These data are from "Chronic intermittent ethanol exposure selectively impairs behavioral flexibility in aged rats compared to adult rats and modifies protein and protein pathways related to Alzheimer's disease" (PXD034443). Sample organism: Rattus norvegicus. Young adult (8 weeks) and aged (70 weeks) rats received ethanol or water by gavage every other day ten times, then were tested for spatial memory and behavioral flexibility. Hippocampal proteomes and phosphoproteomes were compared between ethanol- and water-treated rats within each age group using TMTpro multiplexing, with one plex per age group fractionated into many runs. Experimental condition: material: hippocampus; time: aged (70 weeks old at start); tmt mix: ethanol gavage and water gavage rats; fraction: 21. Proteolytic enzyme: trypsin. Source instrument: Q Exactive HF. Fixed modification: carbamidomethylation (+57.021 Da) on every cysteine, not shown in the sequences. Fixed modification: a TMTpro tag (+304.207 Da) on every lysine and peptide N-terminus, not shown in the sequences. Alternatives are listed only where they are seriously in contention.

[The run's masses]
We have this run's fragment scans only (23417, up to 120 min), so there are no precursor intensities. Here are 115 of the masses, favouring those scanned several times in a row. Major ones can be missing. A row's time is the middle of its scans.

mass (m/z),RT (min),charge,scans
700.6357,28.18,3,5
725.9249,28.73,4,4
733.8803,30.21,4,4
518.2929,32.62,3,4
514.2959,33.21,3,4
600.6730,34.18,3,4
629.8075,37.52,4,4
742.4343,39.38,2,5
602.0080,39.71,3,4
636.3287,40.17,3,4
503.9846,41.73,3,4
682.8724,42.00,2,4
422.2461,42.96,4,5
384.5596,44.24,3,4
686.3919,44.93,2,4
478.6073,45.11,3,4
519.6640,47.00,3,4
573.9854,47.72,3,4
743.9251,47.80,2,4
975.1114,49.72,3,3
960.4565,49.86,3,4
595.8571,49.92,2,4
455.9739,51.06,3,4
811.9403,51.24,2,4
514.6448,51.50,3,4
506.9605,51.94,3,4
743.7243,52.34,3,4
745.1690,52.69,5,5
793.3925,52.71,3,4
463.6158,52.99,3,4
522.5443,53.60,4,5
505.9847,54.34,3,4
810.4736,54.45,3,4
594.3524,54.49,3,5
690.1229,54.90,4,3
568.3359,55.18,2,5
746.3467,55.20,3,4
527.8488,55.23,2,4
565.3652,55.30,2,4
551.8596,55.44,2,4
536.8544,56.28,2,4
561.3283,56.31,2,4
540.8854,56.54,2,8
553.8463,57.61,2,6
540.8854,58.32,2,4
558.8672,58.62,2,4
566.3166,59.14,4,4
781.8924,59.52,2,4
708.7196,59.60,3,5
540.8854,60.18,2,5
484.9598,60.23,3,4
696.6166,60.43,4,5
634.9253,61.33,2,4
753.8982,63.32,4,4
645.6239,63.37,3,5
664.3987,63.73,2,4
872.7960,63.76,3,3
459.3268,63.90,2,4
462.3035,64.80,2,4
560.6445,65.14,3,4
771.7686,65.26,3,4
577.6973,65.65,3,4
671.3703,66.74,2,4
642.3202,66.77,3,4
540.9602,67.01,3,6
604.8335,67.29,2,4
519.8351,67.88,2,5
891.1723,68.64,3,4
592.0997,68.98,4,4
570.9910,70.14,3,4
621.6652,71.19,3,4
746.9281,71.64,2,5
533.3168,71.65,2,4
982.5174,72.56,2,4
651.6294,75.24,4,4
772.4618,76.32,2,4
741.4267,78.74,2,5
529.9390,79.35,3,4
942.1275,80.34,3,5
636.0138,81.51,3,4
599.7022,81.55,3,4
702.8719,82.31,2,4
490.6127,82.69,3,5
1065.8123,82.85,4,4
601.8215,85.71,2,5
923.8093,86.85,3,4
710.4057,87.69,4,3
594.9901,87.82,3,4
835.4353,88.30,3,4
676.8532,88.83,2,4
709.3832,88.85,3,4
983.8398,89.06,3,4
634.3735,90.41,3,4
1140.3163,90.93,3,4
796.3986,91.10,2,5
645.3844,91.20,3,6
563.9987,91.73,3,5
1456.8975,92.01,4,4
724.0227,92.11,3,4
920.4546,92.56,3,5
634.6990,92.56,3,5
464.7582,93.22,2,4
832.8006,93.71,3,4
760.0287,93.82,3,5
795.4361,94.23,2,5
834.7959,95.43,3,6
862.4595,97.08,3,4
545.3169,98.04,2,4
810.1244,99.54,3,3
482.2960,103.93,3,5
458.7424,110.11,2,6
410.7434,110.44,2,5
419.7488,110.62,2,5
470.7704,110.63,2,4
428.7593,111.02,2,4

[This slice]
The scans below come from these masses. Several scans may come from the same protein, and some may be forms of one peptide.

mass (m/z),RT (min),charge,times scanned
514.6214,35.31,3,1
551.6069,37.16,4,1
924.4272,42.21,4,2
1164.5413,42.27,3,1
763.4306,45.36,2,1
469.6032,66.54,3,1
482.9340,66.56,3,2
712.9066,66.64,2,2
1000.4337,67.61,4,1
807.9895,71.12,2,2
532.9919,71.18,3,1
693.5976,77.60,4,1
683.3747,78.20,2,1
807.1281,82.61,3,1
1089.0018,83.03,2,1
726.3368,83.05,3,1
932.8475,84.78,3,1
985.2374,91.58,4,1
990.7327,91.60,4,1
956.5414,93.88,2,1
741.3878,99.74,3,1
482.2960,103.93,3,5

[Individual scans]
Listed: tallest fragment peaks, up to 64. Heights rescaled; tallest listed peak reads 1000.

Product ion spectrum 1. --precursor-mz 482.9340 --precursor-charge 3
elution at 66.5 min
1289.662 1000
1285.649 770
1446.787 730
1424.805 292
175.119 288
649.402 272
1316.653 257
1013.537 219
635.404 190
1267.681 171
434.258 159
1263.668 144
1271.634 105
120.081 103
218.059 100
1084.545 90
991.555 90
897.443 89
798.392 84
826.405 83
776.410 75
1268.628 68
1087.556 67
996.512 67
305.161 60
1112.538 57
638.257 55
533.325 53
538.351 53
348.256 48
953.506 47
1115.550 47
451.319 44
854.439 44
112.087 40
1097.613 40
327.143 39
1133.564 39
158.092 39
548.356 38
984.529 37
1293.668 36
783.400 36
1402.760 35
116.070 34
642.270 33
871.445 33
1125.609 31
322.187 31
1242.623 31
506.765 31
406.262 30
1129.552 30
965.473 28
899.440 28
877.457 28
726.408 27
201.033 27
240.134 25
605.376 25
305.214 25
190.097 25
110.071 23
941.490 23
Suggested sequence: EVAGDTIIFR and a sodium ion in place of a proton (+21.982 Da), position not fixed by the fragments, probability 0.90
Protein: Neurofascin (Nfasc, P97685)
Peak labels: {"y1": 175.119, "y2": 322.187, "y4": 548.356, "y5": 649.402, "y9": 1013.537, "b1": 434.258, "b2": 533.325, "b5": 798.392, "b6": 899.440, "b8": 1125.609, "y1-NH3": 158.092, "y2-NH3": 305.161, "y7-NH3": 826.405, "y8-NH3": 897.443, "y9-NH3": 996.512, "a1": 406.262, "a6": 871.445, "a8": 1097.613, "p": 1446.787, "R-NH3 immonium": 112.087, "F immonium": 120.081, "intact tag": 305.214}

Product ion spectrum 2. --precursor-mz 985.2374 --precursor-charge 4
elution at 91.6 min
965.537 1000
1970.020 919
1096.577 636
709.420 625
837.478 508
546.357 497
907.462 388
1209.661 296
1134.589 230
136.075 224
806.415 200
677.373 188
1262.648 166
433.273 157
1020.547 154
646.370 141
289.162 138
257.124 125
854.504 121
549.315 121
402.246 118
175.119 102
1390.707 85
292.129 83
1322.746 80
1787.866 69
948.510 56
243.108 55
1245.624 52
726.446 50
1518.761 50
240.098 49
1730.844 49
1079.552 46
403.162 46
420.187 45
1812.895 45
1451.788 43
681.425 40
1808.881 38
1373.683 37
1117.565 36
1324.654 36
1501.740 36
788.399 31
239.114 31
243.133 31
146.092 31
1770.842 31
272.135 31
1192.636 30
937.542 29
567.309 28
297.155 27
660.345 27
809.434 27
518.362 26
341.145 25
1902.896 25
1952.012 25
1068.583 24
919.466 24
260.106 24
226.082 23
Suggested sequence: QIYQQMLLEGGVNQEDGPDQQQNLTEQFLNR, probability 0.99
Protein: WD repeat domain 47 (Wdr47, G3V9M3)
Peak labels: {"y1": 175.119, "y2": 289.162, "y3": 402.246, "y4": 549.315, "y5": 677.373, "y6": 806.415, "y7": 907.462, "y8": 1020.547, "y9": 1134.589, "y10": 1262.648, "y11": 1390.707, "y12": 1518.761, "y14": 1730.844, "y15": 1787.866, "y16": 1902.896, "b1": 433.273, "b2": 546.357, "b3": 709.420, "b4": 837.478, "b5": 965.537, "b6": 1096.577, "b7": 1209.661, "b8": 1322.746, "b9": 1451.788, "y2-NH3": 272.135, "y5-NH3": 660.345, "y6-H2O": 788.399, "y9-NH3": 1117.565, "y10-NH3": 1245.624, "y11-NH3": 1373.683, "y12-NH3": 1501.740, "y15-NH3": 1770.842, "b5-NH3": 948.510, "b6-NH3": 1079.552, "b7-NH3": 1192.636, "a2": 518.362, "a3": 681.425, "a5": 937.542, "a6": 1068.583, "internal-NQ": 243.108, "internal-LE": 243.133, "internal-QQ": 257.124, "internal-QM": 260.106, "internal-YQ": 292.129, "internal-PDQ": 341.145, "internal-YQQ": 420.187, "Y immonium": 136.075}

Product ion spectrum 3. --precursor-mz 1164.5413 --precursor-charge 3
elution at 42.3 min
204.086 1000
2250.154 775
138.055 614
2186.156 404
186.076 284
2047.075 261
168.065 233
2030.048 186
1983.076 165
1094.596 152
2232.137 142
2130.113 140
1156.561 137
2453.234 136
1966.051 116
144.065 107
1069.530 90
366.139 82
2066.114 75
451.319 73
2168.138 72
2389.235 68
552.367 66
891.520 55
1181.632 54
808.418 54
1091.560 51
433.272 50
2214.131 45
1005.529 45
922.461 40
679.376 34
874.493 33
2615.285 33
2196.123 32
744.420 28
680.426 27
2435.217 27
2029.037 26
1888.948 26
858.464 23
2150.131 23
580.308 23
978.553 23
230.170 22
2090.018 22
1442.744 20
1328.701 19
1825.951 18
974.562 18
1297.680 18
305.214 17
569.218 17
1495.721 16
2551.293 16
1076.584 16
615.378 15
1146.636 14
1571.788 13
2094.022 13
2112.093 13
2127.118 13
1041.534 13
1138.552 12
Suggested sequence: QM[Oxidation]VENFSPNQTK plus an N-glycan near 1445 Da; its composition is open, probability 0.90
Protein: Neurofascin (Nfasc, P97685)
Peak labels: {"y1": 451.319, "y2": 552.367, "y3": 680.426, "y5": 891.520, "y6": 978.553, "b1": 433.272, "b2": 580.308, "b3": 679.376, "b4": 808.418, "b5": 922.461, "b6": 1069.530, "b7": 1156.561, "b10": 1495.721, "y5-NH3": 874.493, "b3-CH4SO": 615.378, "b4-CH4SO": 744.420, "b5-CH4SO": 858.464, "b6-CH4SO": 1005.529, "b7-H2O": 1138.552, "a6": 1041.534, "ox HexNAc fragment": 138.055, "ox HexNAc fragment": 144.065, "ox HexNAc-2H2O": 168.065, "ox HexNAc-H2O": 186.076, "ox HexNAc": 204.086, "ox HexHexNAc": 366.139, "Y0": 2047.075, "Y1": 2250.154, "Y2": 2453.234, "Y3": 2615.285, "intact tag": 305.214}

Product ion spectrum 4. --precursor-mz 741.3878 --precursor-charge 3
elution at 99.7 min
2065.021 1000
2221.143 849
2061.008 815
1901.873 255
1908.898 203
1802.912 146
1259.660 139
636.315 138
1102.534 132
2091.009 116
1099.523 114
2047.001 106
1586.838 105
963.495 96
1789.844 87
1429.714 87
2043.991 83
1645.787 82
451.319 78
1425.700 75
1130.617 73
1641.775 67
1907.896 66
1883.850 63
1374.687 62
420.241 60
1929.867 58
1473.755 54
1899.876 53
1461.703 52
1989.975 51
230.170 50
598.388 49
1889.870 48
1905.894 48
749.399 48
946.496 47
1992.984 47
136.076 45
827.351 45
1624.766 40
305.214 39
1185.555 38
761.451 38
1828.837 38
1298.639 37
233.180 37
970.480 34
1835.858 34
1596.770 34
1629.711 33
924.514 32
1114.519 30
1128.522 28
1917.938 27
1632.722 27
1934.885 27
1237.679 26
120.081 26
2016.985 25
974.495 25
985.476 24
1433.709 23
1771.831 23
Suggested sequence: DTDIVDEAIYYFK, carrying a sodium ion in place of a proton (+21.982 Da) at an undetermined site, probability 0.90
Protein: Actin related protein 2/3 complex, subunit 3 (Arpc3, A0A8I6AL89)
Peak labels: {"y1": 451.319, "y2": 598.388, "y3": 761.451, "y4": 924.514, "y7": 1259.660, "y8": 1374.687, "y9": 1473.755, "y10": 1586.838, "y12": 1802.912, "b1": 420.241, "b3": 636.315, "b4": 749.399, "b6": 963.495, "b7": 1114.519, "b8": 1185.555, "b9": 1298.639, "b10": 1461.703, "b11": 1624.766, "b12": 1771.831, "a10": 1433.709, "a11": 1596.770, "F immonium": 120.081, "Y immonium": 136.076, "intact tag": 305.214}

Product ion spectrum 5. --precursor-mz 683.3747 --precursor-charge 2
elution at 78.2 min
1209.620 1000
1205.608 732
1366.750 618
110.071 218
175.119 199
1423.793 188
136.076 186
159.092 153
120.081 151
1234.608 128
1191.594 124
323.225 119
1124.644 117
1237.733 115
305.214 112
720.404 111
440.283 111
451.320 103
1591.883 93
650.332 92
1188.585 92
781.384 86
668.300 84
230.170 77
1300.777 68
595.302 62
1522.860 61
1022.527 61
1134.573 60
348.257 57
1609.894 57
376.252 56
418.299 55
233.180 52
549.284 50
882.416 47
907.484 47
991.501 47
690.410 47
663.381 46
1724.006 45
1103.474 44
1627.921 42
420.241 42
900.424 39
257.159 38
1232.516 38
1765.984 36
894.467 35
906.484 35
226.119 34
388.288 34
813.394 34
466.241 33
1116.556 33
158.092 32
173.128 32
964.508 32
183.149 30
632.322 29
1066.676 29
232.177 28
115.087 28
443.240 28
Suggested sequence: AMGVGWWVR, probability 0.90
Protein: DmX-like protein 1 (Dmxl1, A0A8I5ZU67)
Peak labels: {"y1": 175.119, "b1": 376.252, "b4": 663.381, "b5": 720.404, "b6": 906.484, "y1-NH3": 158.092, "y2-NH3": 257.159, "y3-NH3": 443.240, "a1": 348.257, "W immonium": 159.092, "intact tag": 305.214}

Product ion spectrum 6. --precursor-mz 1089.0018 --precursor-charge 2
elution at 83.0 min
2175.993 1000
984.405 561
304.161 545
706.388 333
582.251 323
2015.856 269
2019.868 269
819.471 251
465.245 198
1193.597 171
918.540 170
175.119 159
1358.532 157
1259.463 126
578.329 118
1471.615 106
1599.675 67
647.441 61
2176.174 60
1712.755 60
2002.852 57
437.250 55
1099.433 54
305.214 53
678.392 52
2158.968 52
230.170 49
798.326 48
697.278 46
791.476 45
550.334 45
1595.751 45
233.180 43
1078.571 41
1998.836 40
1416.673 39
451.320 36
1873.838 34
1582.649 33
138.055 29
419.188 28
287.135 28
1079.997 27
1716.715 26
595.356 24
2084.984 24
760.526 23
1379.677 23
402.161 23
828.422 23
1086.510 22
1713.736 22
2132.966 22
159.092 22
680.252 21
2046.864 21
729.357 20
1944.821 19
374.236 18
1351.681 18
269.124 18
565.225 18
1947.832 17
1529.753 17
Suggested sequence: CLQIVCDWTDYDER, probability 0.99
Protein: UDP-N-acetylglucosamine--peptide N-acetylglucosaminyltransferase 110 kDa subunit (Ogt, P56558)
Peak labels: {"y1": 175.119, "y2": 304.161, "y3": 419.188, "y4": 582.251, "y5": 697.278, "y6": 798.326, "y7": 984.405, "y8": 1099.433, "y9": 1259.463, "y10": 1358.532, "y11": 1471.615, "y12": 1599.675, "y13": 1712.755, "b1": 465.245, "b2": 578.329, "b3": 706.388, "b4": 819.471, "b5": 918.540, "b6": 1078.571, "b7": 1193.597, "b8": 1379.677, "b10": 1595.751, "b12": 1873.838, "y2-NH3": 287.135, "y3-NH3": 402.161, "y4-NH3": 565.225, "y5-NH3": 680.252, "y12-NH3": 1582.649, "a1": 437.250, "a2": 550.334, "a3": 678.392, "a4": 791.476, "a8": 1351.681, "p-H2O++": 1079.997, "W immonium": 159.092, "intact tag": 305.214}

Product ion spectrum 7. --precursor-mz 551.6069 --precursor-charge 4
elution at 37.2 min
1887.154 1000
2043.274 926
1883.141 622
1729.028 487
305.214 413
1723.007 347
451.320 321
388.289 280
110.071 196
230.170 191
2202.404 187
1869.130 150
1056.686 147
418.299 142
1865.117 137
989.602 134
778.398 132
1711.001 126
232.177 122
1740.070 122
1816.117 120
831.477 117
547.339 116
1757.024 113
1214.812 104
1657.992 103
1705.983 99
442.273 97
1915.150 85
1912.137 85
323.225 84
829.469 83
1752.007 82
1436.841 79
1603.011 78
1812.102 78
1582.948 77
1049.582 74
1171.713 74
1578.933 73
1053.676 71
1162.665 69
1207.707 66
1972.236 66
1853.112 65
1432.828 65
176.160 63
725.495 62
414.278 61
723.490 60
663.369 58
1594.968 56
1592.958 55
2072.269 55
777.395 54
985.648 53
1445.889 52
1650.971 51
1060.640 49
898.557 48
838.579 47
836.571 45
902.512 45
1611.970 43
Suggested sequence: HKDAFLKK, probability 0.90
Protein: Dihydrolipoyllysine-residue succinyltransferase component of 2-oxoglutarate dehydrogenase complex, mitochondrial (Dlst, Q01205)
Peak labels: {"y1": 451.320, "y5": 1214.812, "b1": 442.273, "b3": 989.602, "b4": 1060.640, "b5": 1207.707, "a1": 414.278, "H immonium": 110.071, "intact tag": 305.214}

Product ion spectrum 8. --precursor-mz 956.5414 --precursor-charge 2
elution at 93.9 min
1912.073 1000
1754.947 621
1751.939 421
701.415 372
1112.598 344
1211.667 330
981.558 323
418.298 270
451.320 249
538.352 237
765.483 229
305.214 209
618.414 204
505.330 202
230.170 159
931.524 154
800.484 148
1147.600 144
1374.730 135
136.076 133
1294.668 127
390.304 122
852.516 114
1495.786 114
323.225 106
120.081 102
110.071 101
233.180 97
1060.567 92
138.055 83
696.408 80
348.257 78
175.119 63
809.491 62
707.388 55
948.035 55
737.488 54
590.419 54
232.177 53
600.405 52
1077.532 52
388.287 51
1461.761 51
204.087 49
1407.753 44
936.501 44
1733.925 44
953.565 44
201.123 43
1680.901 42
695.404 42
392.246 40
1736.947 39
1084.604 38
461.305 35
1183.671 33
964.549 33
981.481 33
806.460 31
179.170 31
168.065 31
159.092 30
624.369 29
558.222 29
Suggested sequence: LSLFSEMVYSK, probability 0.99
Protein: DmX-like protein 1 (Dmxl1, A0A8I5ZU67)
Peak labels: {"y1": 451.320, "y2": 538.352, "y3": 701.415, "y4": 800.484, "y5": 931.524, "y6": 1060.567, "y7": 1147.600, "y8": 1294.668, "y9": 1407.753, "b1": 418.298, "b2": 505.330, "b3": 618.414, "b4": 765.483, "b5": 852.516, "b6": 981.558, "b7": 1112.598, "b8": 1211.667, "b9": 1374.730, "b10": 1461.761, "b3-H2O": 600.405, "a1": 390.304, "a3": 590.419, "a4": 737.488, "a6": 953.565, "a7": 1084.604, "a8": 1183.671, "p-NH3++": 948.035, "p": 1912.073, "internal-SL": 201.123, "F immonium": 120.081, "Y immonium": 136.076, "intact tag": 305.214}

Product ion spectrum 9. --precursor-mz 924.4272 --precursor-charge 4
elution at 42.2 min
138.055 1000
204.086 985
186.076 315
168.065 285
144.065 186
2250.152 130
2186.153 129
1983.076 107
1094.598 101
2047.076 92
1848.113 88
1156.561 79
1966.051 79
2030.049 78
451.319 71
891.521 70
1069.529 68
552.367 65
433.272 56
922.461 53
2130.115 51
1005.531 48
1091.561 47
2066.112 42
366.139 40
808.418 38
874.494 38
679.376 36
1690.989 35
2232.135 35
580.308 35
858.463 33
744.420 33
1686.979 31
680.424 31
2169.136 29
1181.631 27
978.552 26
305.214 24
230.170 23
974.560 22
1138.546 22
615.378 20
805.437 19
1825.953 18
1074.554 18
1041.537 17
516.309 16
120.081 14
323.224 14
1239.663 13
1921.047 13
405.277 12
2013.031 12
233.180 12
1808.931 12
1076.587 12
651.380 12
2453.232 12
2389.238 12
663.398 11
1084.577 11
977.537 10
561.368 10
Suggested sequence: QM[Oxidation]VENFSPNQTK plus an N-glycan near 1648 Da; its composition is open, probability 0.90
Protein: Neurofascin (Nfasc, P97685)
Peak labels: {"y1": 451.319, "y2": 552.367, "y3": 680.424, "y5": 891.521, "y6": 978.552, "y8": 1239.663, "b1": 433.272, "b2": 580.308, "b3": 679.376, "b4": 808.418, "b5": 922.461, "b6": 1069.529, "b7": 1156.561, "y3-NH3": 663.398, "y5-NH3": 874.494, "b2-CH4SO": 516.309, "b3-CH4SO": 615.378, "b4-CH4SO": 744.420, "b5-CH4SO": 858.463, "b6-CH4SO": 1005.531, "b7-H2O": 1138.546, "a1": 405.277, "a3": 651.380, "a6": 1041.537, "ox HexNAc fragment": 138.055, "ox HexNAc fragment": 144.065, "ox HexNAc-2H2O": 168.065, "ox HexNAc-H2O": 186.076, "ox HexNAc": 204.086, "ox HexHexNAc": 366.139, "Y0": 2047.076, "Y1": 2250.152, "Y2": 2453.232, "F immonium": 120.081, "intact tag": 305.214}

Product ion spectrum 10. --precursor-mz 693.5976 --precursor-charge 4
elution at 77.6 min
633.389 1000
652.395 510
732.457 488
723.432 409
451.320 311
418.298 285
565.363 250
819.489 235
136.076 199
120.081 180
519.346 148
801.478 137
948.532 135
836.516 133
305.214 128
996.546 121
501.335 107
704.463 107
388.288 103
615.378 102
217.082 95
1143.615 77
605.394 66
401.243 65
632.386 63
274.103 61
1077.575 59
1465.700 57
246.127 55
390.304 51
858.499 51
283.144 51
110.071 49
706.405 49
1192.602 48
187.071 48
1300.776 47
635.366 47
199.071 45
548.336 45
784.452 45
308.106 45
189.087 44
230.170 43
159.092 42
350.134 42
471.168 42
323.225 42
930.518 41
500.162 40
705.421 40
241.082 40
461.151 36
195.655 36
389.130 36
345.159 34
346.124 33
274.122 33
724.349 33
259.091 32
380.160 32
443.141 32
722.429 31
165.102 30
Suggested sequence: ITNVSEEDSGEYFCLASNK, probability 0.99
Protein: Neurofascin (Nfasc, P97685)
Peak labels: {"y1": 451.320, "y2": 565.363, "y3": 652.395, "y4": 723.432, "y5": 836.516, "y6": 996.546, "y7": 1143.615, "b1": 418.298, "b2": 519.346, "b3": 633.389, "b4": 732.457, "b5": 819.489, "b6": 948.532, "b7": 1077.575, "b8": 1192.602, "b11": 1465.700, "y2-NH3": 548.336, "y3-NH3": 635.366, "y4-H2O": 705.421, "y4-NH3": 706.405, "b2-H2O": 501.335, "b3-H2O": 615.378, "b5-H2O": 801.478, "b6-H2O": 930.518, "a1": 390.304, "a3": 605.394, "a4": 704.463, "internal-GE": 187.071, "internal-SE-CO": 189.087, "internal-SE-H2O": 199.071, "internal-SE": 217.082, "internal-EE-H2O": 241.082, "internal-CL-CO": 246.127, "internal-EE": 259.091, "internal-SGE": 274.103, "internal-CL": 274.122, "internal-FC": 308.106, "internal-CLA": 345.159, "internal-SEE": 346.124, "internal-GEY": 350.134, "internal-EDSG": 389.130, "internal-SEED": 461.151, "internal-YFC": 471.168, "F immonium": 120.081, "Y immonium": 136.076, "intact tag": 305.214}

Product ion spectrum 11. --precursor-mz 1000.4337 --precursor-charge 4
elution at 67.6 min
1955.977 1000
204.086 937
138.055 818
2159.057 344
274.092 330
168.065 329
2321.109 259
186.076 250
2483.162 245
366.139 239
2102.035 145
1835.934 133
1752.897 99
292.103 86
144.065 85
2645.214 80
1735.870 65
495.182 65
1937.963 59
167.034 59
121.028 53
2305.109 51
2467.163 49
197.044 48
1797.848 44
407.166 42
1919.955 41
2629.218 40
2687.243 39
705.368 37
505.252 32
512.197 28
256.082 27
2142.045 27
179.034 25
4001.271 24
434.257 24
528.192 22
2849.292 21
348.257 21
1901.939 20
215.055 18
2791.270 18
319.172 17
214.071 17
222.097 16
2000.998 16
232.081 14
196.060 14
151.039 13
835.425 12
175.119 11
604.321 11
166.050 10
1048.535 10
Suggested sequence: ETWNNVTVWGSR carrying about 2246 Da of N-glycan of unsettled composition, probability 0.90
Protein: Neurofascin (Nfasc, P97685)
Peak labels: {"y1": 175.119, "y3": 319.172, "y4": 505.252, "y5": 604.321, "y6": 705.368, "b1": 434.257, "b4": 835.425, "b6": 1048.535, "ox HexNAc fragment": 138.055, "ox HexNAc fragment": 144.065, "ox HexNAc-2H2O": 168.065, "ox HexNAc-H2O": 186.076, "ox HexNAc": 204.086, "ox NeuAc-H2O": 274.092, "ox NeuAc": 292.103, "ox HexHexNAc": 366.139, "ox Hex2HexNAc": 528.192, "Y0": 1752.897, "Y1": 1955.977, "Y2": 2159.057, "Y3": 2321.109, "Y4": 2483.162, "Y5": 2645.214}

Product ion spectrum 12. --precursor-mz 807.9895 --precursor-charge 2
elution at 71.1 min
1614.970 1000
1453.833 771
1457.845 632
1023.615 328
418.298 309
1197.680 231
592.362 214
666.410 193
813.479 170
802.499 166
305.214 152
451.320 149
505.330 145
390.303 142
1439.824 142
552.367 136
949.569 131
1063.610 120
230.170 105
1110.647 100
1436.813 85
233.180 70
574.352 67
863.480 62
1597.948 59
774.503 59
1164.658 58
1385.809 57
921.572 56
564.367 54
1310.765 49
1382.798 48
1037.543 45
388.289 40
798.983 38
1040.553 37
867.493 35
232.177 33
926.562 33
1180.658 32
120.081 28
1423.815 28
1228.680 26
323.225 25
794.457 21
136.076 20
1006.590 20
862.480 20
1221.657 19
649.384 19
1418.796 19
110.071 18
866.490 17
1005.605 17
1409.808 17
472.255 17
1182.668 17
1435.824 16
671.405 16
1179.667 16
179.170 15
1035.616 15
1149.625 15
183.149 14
Suggested sequence: ISSPLFNTK, probability 0.99
Protein: UDP-N-acetylglucosamine--peptide N-acetylglucosaminyltransferase 110 kDa subunit (Ogt, P56558)
Peak labels: {"y1": 451.320, "y2": 552.367, "y3": 666.410, "y4": 813.479, "y5": 926.562, "y6": 1023.615, "y7": 1110.647, "y8": 1197.680, "b1": 418.298, "b2": 505.330, "b3": 592.362, "b5": 802.499, "b6": 949.569, "b7": 1063.610, "b8": 1164.658, "y3-NH3": 649.384, "y6-H2O": 1005.605, "y6-NH3": 1006.590, "y8-H2O": 1179.667, "y8-NH3": 1180.658, "b3-H2O": 574.352, "b4-H2O": 671.405, "a1": 390.303, "a3": 564.367, "a5": 774.503, "a6": 921.572, "a7": 1035.616, "p-H2O++": 798.983, "p": 1614.970, "internal-PLFN": 472.255, "F immonium": 120.081, "intact tag": 305.214}

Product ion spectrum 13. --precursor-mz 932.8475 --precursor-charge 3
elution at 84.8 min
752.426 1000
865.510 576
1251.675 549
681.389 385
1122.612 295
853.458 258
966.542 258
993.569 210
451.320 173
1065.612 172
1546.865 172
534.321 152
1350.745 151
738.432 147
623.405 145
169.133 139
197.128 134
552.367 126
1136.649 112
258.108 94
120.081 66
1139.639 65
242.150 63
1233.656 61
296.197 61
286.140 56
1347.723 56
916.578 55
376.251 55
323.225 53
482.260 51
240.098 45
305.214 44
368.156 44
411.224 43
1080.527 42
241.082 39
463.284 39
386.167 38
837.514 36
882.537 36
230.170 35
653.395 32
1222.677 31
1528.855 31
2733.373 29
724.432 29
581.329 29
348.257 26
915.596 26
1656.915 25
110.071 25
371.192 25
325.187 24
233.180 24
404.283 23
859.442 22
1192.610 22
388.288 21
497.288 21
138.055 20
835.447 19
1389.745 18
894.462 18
Suggested sequence: ASAFALQEQPVVN[Deamidated]AVIDDATK, probability 0.99
Protein: Dihydrolipoyllysine-residue succinyltransferase component of 2-oxoglutarate dehydrogenase complex, mitochondrial (Dlst, Q01205)
Peak labels: {"y1": 451.320, "y2": 552.367, "y3": 623.405, "y4": 738.432, "y5": 853.458, "y6": 966.542, "y7": 1065.612, "y8": 1136.649, "y9": 1251.675, "y10": 1350.745, "y12": 1546.865, "b1": 376.251, "b2": 463.284, "b3": 534.321, "b4": 681.389, "b5": 752.426, "b6": 865.510, "b7": 993.569, "b8": 1122.612, "b10": 1347.723, "y5-H2O": 835.447, "y13-H2O": 1656.915, "a1": 348.257, "a4": 653.395, "a5": 724.432, "a6": 837.514, "internal-PV-CO": 169.133, "internal-PV": 197.128, "internal-QE-H2O": 240.098, "internal-LQ": 242.150, "internal-QE": 258.108, "internal-VN[Deamidated]A": 286.140, "internal-PVV": 296.197, "internal-QPV": 325.187, "internal-QEQ-H2O": 368.156, "internal-LQE": 371.192, "internal-QEQ": 386.167, "internal-PVVN[Deamidated]": 411.224, "internal-PVVN[Deamidated]A": 482.260, "internal-PVVN[Deamidated]AV": 581.329, "F immonium": 120.081, "intact tag": 305.214}

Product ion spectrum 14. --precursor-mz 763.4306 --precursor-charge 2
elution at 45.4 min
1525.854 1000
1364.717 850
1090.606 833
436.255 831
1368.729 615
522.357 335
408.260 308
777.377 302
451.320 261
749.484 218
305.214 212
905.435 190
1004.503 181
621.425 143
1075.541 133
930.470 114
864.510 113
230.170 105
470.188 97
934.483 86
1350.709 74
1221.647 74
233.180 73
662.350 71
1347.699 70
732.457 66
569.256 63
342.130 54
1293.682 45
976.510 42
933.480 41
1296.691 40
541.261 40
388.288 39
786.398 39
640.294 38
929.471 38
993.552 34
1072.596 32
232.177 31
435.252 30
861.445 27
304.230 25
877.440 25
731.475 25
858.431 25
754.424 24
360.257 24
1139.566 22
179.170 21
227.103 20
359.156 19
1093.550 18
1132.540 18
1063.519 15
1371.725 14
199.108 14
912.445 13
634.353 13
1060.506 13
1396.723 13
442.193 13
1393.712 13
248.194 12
Suggested sequence: MPEDQVAK, probability 0.99
Protein: Neurofascin (Nfasc, P97685)
Peak labels: {"y1": 451.320, "y2": 522.357, "y3": 621.425, "y4": 749.484, "y5": 864.510, "y6": 993.552, "y7": 1090.606, "b1": 436.255, "b3": 662.350, "b4": 777.377, "b5": 905.435, "b6": 1004.503, "b7": 1075.541, "y4-H2O": 731.475, "y4-NH3": 732.457, "y7-H2O": 1072.596, "a1": 408.260, "a3": 634.353, "a5": 877.440, "a6": 976.510, "p-H2O++": 754.424, "p": 1525.854, "internal-PE-CO": 199.108, "internal-PE": 227.103, "internal-PED": 342.130, "internal-PEDQ": 470.188, "internal-PEDQV": 569.256, "internal-PEDQVA": 640.294, "intact tag": 305.214}

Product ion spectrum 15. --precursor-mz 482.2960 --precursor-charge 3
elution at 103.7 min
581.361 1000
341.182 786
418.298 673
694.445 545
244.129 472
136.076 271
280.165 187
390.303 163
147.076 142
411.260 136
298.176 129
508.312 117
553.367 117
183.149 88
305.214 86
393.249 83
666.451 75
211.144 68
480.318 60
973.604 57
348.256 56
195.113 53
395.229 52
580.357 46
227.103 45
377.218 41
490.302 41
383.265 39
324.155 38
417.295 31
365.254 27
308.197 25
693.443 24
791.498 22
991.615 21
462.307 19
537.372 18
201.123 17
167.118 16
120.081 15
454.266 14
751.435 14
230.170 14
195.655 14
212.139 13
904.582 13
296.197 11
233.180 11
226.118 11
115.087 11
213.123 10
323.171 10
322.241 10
Suggested sequence: IYLPLSLPPQ, probability 0.99
Protein: ATP synthase complex subunit 8 (Mt-atp8, Q5UAJ5)
Peak labels: {"y1": 147.076, "y2": 244.129, "y3": 341.182, "y4": 454.266, "y7": 751.435, "b1": 418.298, "b2": 581.361, "b3": 694.445, "b4": 791.498, "b5": 904.582, "b6": 991.615, "y2-H2O": 226.118, "y2-NH3": 227.103, "y3-H2O": 323.171, "y3-NH3": 324.155, "b6-H2O": 973.604, "a1": 390.303, "a2": 553.367, "a3": 666.451, "internal-PP-CO": 167.118, "internal-LP-CO": 183.149, "internal-PP": 195.113, "internal-LS": 201.123, "internal-LP": 211.144, "internal-PLS-H2O": 280.165, "internal-PLS": 298.176, "internal-LPP": 308.197, "internal-SLPP": 395.229, "internal-LPLS": 411.260, "internal-PLSLP": 508.312, "Y immonium": 136.076, "intact tag": 305.214}

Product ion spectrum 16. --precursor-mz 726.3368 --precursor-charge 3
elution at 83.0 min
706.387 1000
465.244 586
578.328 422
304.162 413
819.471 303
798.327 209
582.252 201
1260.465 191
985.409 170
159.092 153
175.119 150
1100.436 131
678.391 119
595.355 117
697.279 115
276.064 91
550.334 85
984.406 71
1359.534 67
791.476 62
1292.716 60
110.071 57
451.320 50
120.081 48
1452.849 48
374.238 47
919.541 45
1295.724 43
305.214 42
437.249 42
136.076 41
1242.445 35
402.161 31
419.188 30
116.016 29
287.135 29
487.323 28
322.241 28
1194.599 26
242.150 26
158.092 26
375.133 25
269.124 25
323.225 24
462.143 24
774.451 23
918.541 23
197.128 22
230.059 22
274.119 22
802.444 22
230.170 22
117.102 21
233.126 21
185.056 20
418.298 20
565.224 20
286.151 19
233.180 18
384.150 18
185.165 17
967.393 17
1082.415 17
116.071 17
Same neutral mass as scan 6, in a different charge state and at about the same time. Shared peaks include scan 6's b5, y1, y2, y3, y4, y5, y6 and y7.
Suggested sequence: CLQIVCDWTDYDER, probability 0.99
Protein: UDP-N-acetylglucosamine--peptide N-acetylglucosaminyltransferase 110 kDa subunit (Ogt, P56558)
Peak labels: {"y1": 175.119, "y2": 304.162, "y3": 419.188, "y4": 582.252, "y5": 697.279, "y6": 798.327, "y7": 984.406, "b1": 465.244, "b2": 578.328, "b3": 706.387, "b4": 819.471, "b5": 918.541, "y1-NH3": 158.092, "y2-H2O": 286.151, "y2-NH3": 287.135, "y3-NH3": 402.161, "y4-NH3": 565.224, "y8-NH3": 1082.415, "y9-NH3": 1242.445, "b4-NH3": 802.444, "a1": 437.249, "a2": 550.334, "a3": 678.391, "a4": 791.476, "internal-LQ": 242.150, "internal-CD": 276.064, "internal-VCD": 375.133, "internal-CDW": 462.143, "Y immonium": 136.076, "W immonium": 159.092, "intact tag": 305.214}

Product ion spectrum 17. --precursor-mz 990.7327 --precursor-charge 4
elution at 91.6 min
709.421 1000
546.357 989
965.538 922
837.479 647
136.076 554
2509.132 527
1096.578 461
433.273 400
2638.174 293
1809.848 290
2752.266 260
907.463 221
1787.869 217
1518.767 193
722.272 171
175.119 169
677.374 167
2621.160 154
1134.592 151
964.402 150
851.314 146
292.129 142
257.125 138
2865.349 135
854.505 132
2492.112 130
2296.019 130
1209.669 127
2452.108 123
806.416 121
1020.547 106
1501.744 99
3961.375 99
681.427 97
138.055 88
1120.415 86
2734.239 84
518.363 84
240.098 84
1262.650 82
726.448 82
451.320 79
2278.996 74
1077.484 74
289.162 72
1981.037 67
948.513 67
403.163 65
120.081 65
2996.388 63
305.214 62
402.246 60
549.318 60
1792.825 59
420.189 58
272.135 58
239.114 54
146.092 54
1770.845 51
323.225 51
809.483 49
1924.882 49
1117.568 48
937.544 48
Against scan 2, this peptide measures about 21.98 Da heavier. Recurring here: scan 2's y4, y5, y6, y7, y8, y9, y10 and y12. Shifted by that mass: that scan's y15 to 1809.848, y16 to 1924.882.
Suggested sequence: QIYQQMLLEGGVNQEDGPDQQQNLTEQFLNR and a sodium ion in place of a proton (+21.982 Da), position not fixed by the fragments, probability 0.90
Protein: WD repeat domain 47 (Wdr47, G3V9M3)
Peak labels: {"y1": 175.119, "y2": 289.162, "y3": 402.246, "y4": 549.318, "y5": 677.374, "y6": 806.416, "y7": 907.463, "y8": 1020.547, "y9": 1134.592, "y10": 1262.650, "y12": 1518.767, "y15": 1809.848, "y16": 1924.882, "y19": 2296.019, "y21": 2452.108, "y22": 2509.132, "y23": 2638.174, "b1": 433.273, "b2": 546.357, "b3": 709.421, "b4": 837.479, "b5": 965.538, "b6": 1096.578, "b7": 1209.669, "y2-NH3": 272.135, "y9-NH3": 1117.568, "y12-NH3": 1501.744, "y15-NH3": 1792.825, "y19-NH3": 2278.996, "y22-NH3": 2492.112, "y23-NH3": 2621.160, "y24-NH3": 2734.239, "b5-NH3": 948.513, "a2": 518.363, "a3": 681.427, "a4": 809.483, "a5": 937.544, "internal-QQ": 257.125, "internal-YQ": 292.129, "internal-YQQ": 420.189, "F immonium": 120.081, "Y immonium": 136.076, "intact tag": 305.214}

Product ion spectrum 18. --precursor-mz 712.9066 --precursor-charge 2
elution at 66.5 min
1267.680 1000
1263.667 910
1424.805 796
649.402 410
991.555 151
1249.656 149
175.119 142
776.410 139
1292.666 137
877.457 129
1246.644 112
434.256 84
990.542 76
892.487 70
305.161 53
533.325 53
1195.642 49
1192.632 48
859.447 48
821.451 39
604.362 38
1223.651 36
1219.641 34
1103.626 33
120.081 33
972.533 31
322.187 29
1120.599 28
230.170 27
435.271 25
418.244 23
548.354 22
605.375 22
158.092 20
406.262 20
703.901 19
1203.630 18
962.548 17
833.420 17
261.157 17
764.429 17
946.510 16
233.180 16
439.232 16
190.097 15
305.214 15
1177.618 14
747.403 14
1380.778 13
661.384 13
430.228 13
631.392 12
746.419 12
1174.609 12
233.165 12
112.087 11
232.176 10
Compared with scan 1, the neutral mass is about 21.98 Da lighter. The peaks in common include scan 1's b1, b2, y1, y2, y4 and y5. Shifted by that mass: scan 1's b5 to 776.410, b6 to 877.457, b8 to 1103.626, y9 to 991.555.
Suggested sequence: EVAGDTIIFR, probability 0.99
Protein: Neurofascin (Nfasc, P97685)
Peak labels: {"y1": 175.119, "y2": 322.187, "y3": 435.271, "y4": 548.354, "y5": 649.402, "y6": 764.429, "y7": 821.451, "y8": 892.487, "y9": 991.555, "b1": 434.256, "b2": 533.325, "b3": 604.362, "b4": 661.384, "b5": 776.410, "b6": 877.457, "b7": 990.542, "b8": 1103.626, "y1-NH3": 158.092, "y2-NH3": 305.161, "y3-NH3": 418.244, "y5-H2O": 631.392, "y6-H2O": 746.419, "y6-NH3": 747.403, "b6-H2O": 859.447, "b7-H2O": 972.533, "a1": 406.262, "a7": 962.548, "p-H2O++": 703.901, "p": 1424.805, "R-NH3 immonium": 112.087, "F immonium": 120.081, "intact tag": 305.214}

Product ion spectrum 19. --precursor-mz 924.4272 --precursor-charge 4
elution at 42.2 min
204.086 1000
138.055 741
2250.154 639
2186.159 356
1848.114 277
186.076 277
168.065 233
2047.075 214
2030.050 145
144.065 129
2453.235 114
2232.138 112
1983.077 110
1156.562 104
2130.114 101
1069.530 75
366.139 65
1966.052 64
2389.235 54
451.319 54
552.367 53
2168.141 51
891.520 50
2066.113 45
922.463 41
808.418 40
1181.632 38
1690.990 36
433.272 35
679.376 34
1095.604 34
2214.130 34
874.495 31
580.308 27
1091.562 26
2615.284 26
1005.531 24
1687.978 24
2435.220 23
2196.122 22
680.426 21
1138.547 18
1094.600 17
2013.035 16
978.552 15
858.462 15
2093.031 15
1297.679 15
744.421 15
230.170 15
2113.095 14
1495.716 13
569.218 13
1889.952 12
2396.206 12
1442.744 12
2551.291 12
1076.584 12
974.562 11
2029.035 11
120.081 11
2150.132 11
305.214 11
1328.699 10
Suggested sequence: QM[Oxidation]VENFSPNQTK and an N-glycan of composition HexNAc5Hex3Fuc1 (+1647.613 Da), position not fixed by the fragments, probability 0.90
Protein: Neurofascin (Nfasc, P97685)
Peak labels: {"y1": 451.319, "y2": 552.367, "y3": 680.426, "y5": 891.520, "y6": 978.552, "b1": 433.272, "b2": 580.308, "b3": 679.376, "b4": 808.418, "b5": 922.463, "b6": 1069.530, "b7": 1156.562, "b10": 1495.716, "y5-NH3": 874.495, "b4-CH4SO": 744.421, "b5-CH4SO": 858.462, "b6-CH4SO": 1005.531, "b7-H2O": 1138.547, "ox HexNAc fragment": 138.055, "ox HexNAc fragment": 144.065, "ox HexNAc-2H2O": 168.065, "ox HexNAc-H2O": 186.076, "ox HexNAc": 204.086, "ox HexHexNAc": 366.139, "Y0": 2047.075, "Y1": 2250.154, "Y1+Fuc": 2396.206, "Y2": 2453.235, "Y3": 2615.284, "F immonium": 120.081, "intact tag": 305.214}

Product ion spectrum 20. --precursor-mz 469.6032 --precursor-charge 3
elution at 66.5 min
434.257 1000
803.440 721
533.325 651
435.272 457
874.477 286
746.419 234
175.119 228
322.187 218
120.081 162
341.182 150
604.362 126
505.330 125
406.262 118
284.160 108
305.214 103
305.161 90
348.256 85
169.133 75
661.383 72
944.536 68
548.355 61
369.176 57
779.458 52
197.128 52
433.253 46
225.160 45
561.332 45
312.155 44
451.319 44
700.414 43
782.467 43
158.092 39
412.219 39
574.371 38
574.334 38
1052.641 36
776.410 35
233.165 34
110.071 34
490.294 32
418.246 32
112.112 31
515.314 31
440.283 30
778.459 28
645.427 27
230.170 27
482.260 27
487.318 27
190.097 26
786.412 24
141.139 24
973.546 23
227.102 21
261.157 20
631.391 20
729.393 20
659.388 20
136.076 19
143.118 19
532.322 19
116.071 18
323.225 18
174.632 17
Relative to scan 18, the neutral mass is about 18.01 Da lighter. Shared peaks include that scan's b2, b3, b4, b5, y1, y2, y3 and y4. Moved by the same mass: scan 18's y5 to 631.391, y6 to 746.419, y7 to 803.440, y8 to 874.477, y9 to 973.546.
Suggested sequence: EVAGDT[Dehydrated]IIFR, probability 0.90
Protein: Neurofascin (Nfasc, P97685)
Peak labels: {"y1": 175.119, "y2": 322.187, "y3": 435.272, "y4": 548.355, "y5": 631.391, "y6": 746.419, "y7": 803.440, "y8": 874.477, "y9": 973.546, "b1": 434.257, "b2": 533.325, "b3": 604.362, "b4": 661.383, "b5": 776.410, "y1-NH3": 158.092, "y2-NH3": 305.161, "y3-NH3": 418.246, "y6-NH3": 729.393, "y7-NH3": 786.412, "b2-H2O": 515.314, "a1": 406.262, "a2": 505.330, "internal-T[Dehydrated]I-CO": 169.133, "internal-T[Dehydrated]I": 197.128, "internal-IF-CO": 233.165, "internal-IF": 261.157, "internal-DT[Dehydrated]I": 312.155, "internal-GDT[Dehydrated]I": 369.176, "F immonium": 120.081, "intact tag": 305.214}

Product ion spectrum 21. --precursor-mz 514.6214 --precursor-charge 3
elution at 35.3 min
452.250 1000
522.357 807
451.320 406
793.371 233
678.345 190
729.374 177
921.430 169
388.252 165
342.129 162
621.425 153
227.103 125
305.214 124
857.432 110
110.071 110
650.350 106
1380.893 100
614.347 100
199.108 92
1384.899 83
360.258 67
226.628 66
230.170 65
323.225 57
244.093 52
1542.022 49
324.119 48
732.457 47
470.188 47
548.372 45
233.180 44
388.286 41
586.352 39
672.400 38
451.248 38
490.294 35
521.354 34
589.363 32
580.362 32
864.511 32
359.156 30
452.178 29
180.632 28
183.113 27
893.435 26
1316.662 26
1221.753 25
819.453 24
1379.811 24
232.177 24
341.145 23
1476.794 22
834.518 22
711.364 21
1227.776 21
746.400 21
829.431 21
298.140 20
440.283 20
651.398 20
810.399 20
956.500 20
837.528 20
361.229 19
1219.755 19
Compared with scan 14, the neutral mass is about 16.00 Da heavier. Recurring here: that scan's y1, y2, y3 and y5. Shifted by that mass: scan 14's b1 to 452.250, b3 to 678.345, b4 to 793.371, b5 to 921.430.
Suggested sequence: M[Oxidation]PEDQVAK, probability 0.99
Protein: Neurofascin (Nfasc, P97685)
Peak labels: {"y1": 451.320, "y2": 522.357, "y3": 621.425, "y5": 864.511, "b1": 452.250, "b3": 678.345, "b4": 793.371, "b5": 921.430, "y4-NH3": 732.457, "b3-CH4SO": 614.347, "b4-CH4SO": 729.374, "b5-CH4SO": 857.432, "b6-CH4SO": 956.500, "a3": 650.350, "a5": 893.435, "internal-PE-CO": 199.108, "internal-PE": 227.103, "internal-DQ": 244.093, "internal-PED-H2O": 324.119, "internal-PED": 342.129, "internal-PEDQ": 470.188, "intact tag": 305.214}

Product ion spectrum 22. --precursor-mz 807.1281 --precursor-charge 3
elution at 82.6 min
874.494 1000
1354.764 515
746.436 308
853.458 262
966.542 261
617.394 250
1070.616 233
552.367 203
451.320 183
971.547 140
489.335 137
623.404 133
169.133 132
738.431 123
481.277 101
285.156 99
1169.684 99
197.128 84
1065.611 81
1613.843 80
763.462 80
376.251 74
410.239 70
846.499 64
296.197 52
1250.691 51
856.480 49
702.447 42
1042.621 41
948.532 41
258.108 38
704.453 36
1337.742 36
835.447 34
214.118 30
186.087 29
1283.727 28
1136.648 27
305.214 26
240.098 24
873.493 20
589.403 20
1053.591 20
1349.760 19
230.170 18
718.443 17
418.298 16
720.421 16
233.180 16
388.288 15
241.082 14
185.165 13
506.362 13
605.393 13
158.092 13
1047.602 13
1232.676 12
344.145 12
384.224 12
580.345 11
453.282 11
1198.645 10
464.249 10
Relative to scan 13, the neutral mass is about 377.16 Da lighter. Recurring here: that scan's y1, y2, y3, y4, y5, y6, y7 and y8.
Suggested sequence: ALQEQPVVNAVIDDATK, probability 0.99
Protein: Dihydrolipoyllysine-residue succinyltransferase component of 2-oxoglutarate dehydrogenase complex, mitochondrial (Dlst, Q01205)
Peak labels: {"y1": 451.320, "y2": 552.367, "y3": 623.404, "y4": 738.431, "y5": 853.458, "y6": 966.542, "y7": 1065.611, "y8": 1136.648, "y9": 1250.691, "y10": 1349.760, "b1": 376.251, "b2": 489.335, "b3": 617.394, "b4": 746.436, "b5": 874.494, "b6": 971.547, "b7": 1070.616, "b8": 1169.684, "b9": 1283.727, "b10": 1354.764, "y3-H2O": 605.393, "y4-H2O": 720.421, "y5-H2O": 835.447, "y6-H2O": 948.532, "y7-H2O": 1047.602, "y9-H2O": 1232.676, "b5-H2O": 856.480, "b7-NH3": 1053.591, "b10-NH3": 1337.742, "a3": 589.403, "a4": 718.443, "a5": 846.499, "a7": 1042.621, "internal-NA-CO": 158.092, "internal-PV-CO": 169.133, "internal-NA": 186.087, "internal-PV": 197.128, "internal-VN": 214.118, "internal-QE-H2O": 240.098, "internal-QE": 258.108, "internal-VNA": 285.156, "internal-PVV": 296.197, "internal-IDD": 344.145, "internal-VVNA": 384.224, "internal-PVVN": 410.239, "internal-PVVNA": 481.277, "internal-PVVNAV": 580.345, "intact tag": 305.214}

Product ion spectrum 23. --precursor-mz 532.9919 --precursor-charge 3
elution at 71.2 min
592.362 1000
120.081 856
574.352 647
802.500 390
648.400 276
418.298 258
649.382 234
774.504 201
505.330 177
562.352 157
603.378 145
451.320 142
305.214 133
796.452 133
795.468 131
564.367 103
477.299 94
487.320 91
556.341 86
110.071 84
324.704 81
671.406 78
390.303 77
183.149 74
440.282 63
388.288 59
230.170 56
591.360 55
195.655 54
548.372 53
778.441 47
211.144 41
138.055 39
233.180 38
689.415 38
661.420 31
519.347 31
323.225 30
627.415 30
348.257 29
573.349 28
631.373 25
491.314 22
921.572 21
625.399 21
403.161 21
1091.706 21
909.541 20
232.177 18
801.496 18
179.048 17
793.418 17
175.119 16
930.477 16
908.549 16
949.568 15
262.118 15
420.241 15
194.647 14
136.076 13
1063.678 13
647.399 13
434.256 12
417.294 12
Relative to scan 12, this peptide measures about 18.01 Da lighter. Recurring here: that scan's b1, b2, b3, b5, b6 and y1. Moved by the same mass: scan 12's y3 to 648.400, y4 to 795.468, y5 to 908.549.
Suggested sequence: ISSPLFNT[Dehydrated]K, probability 0.90
Protein: UDP-N-acetylglucosamine--peptide N-acetylglucosaminyltransferase 110 kDa subunit (Ogt, P56558)
Peak labels: {"y1": 451.320, "y3": 648.400, "y3++": 324.704, "y4": 795.468, "y5": 908.549, "b1": 418.298, "b2": 505.330, "b3": 592.362, "b4": 689.415, "b5": 802.500, "b6": 949.568, "y3-NH3": 631.373, "y4-NH3": 778.441, "b2-H2O": 487.320, "b3-H2O": 574.352, "b4-H2O": 671.406, "a1": 390.303, "a3": 564.367, "a4": 661.420, "a5": 774.504, "a6": 921.572, "internal-PL-CO": 183.149, "internal-PL": 211.144, "internal-FN": 262.118, "F immonium": 120.081, "intact tag": 305.214}

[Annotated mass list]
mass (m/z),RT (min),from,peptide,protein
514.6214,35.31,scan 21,M[Oxidation]PEDQVAK,Nfasc
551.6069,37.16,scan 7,HKDAFLKK,Dlst
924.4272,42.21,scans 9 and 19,"QM[Oxidation]VENFSPNQTK, glycosylated (about 1648 Da of glycan, composition uncertain)",Nfasc
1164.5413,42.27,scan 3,QM[Oxidation]VENFSPNQTK plus an N-glycan near 1445 Da; its composition is open,Nfasc
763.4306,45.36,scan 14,MPEDQVAK,Nfasc
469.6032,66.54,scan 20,EVAGDT[Dehydrated]IIFR,Nfasc
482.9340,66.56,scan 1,"EVAGDTIIFR plus a sodium ion in place of a proton (+21.982 Da), site not determined",Nfasc
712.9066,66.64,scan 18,EVAGDTIIFR,Nfasc
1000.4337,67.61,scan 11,"ETWNNVTVWGSR with an N-glycan of about 2246 Da, composition not settled",Nfasc
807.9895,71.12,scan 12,ISSPLFNTK,Ogt
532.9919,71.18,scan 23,ISSPLFNT[Dehydrated]K,Ogt
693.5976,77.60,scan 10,ITNVSEEDSGEYFCLASNK,Nfasc
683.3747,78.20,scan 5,AMGVGWWVR,Dmxl1
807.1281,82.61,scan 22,ALQEQPVVNAVIDDATK,Dlst
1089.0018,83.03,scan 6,CLQIVCDWTDYDER,Ogt
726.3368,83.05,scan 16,CLQIVCDWTDYDER,Ogt
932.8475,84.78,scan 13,ASAFALQEQPVVN[Deamidated]AVIDDATK,Dlst
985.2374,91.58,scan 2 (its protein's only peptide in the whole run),QIYQQMLLEGGVNQEDGPDQQQNLTEQFLNR,Wdr47 (rests on one peptide)
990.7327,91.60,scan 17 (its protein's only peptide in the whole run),QIYQQMLLEGGVNQEDGPDQQQNLTEQFLNR + a sodium ion in place of a proton (+21.982 Da) (site open),Wdr47 (rests on one peptide)
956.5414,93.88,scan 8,LSLFSEMVYSK,Dmxl1
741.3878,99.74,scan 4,"DTDIVDEAIYYFK and a sodium ion in place of a proton (+21.982 Da), position not fixed by the fragments",Arpc3
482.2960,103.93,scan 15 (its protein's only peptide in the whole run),IYLPLSLPPQ,Mt-atp8 (rests on one peptide)

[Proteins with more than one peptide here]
- Scans 1, 3, 9, 10, 11, 14, 18, 19, 20 and 21: 5 peptides of Neurofascin (Nfasc, P97685). These scans cover residues 303-321, 387-396, 527-534, 774-785 and 873-884 of its 1240 residues.
- Scans 5 and 8: 2 peptides of DmX-like protein 1 (Dmxl1, A0A8I5ZU67). These scans cover residues 943-953 and 1605-1613 of its 3064 residues.
- Scans 6, 12, 16 and 23: 2 peptides of UDP-N-acetylglucosamine--peptide N-acetylglucosaminyltransferase 110 kDa subunit (Ogt, P56558). These scans cover residues 462-475 and 992-1000 of its 1036 residues.
- Scans 7, 13 and 22: 3 peptides of Dihydrolipoyllysine-residue succinyltransferase component of 2-oxoglutarate dehydrogenase complex, mitochondrial (Dlst, Q01205). These scans cover residues 267-274 and 288-308 of its 454 residues.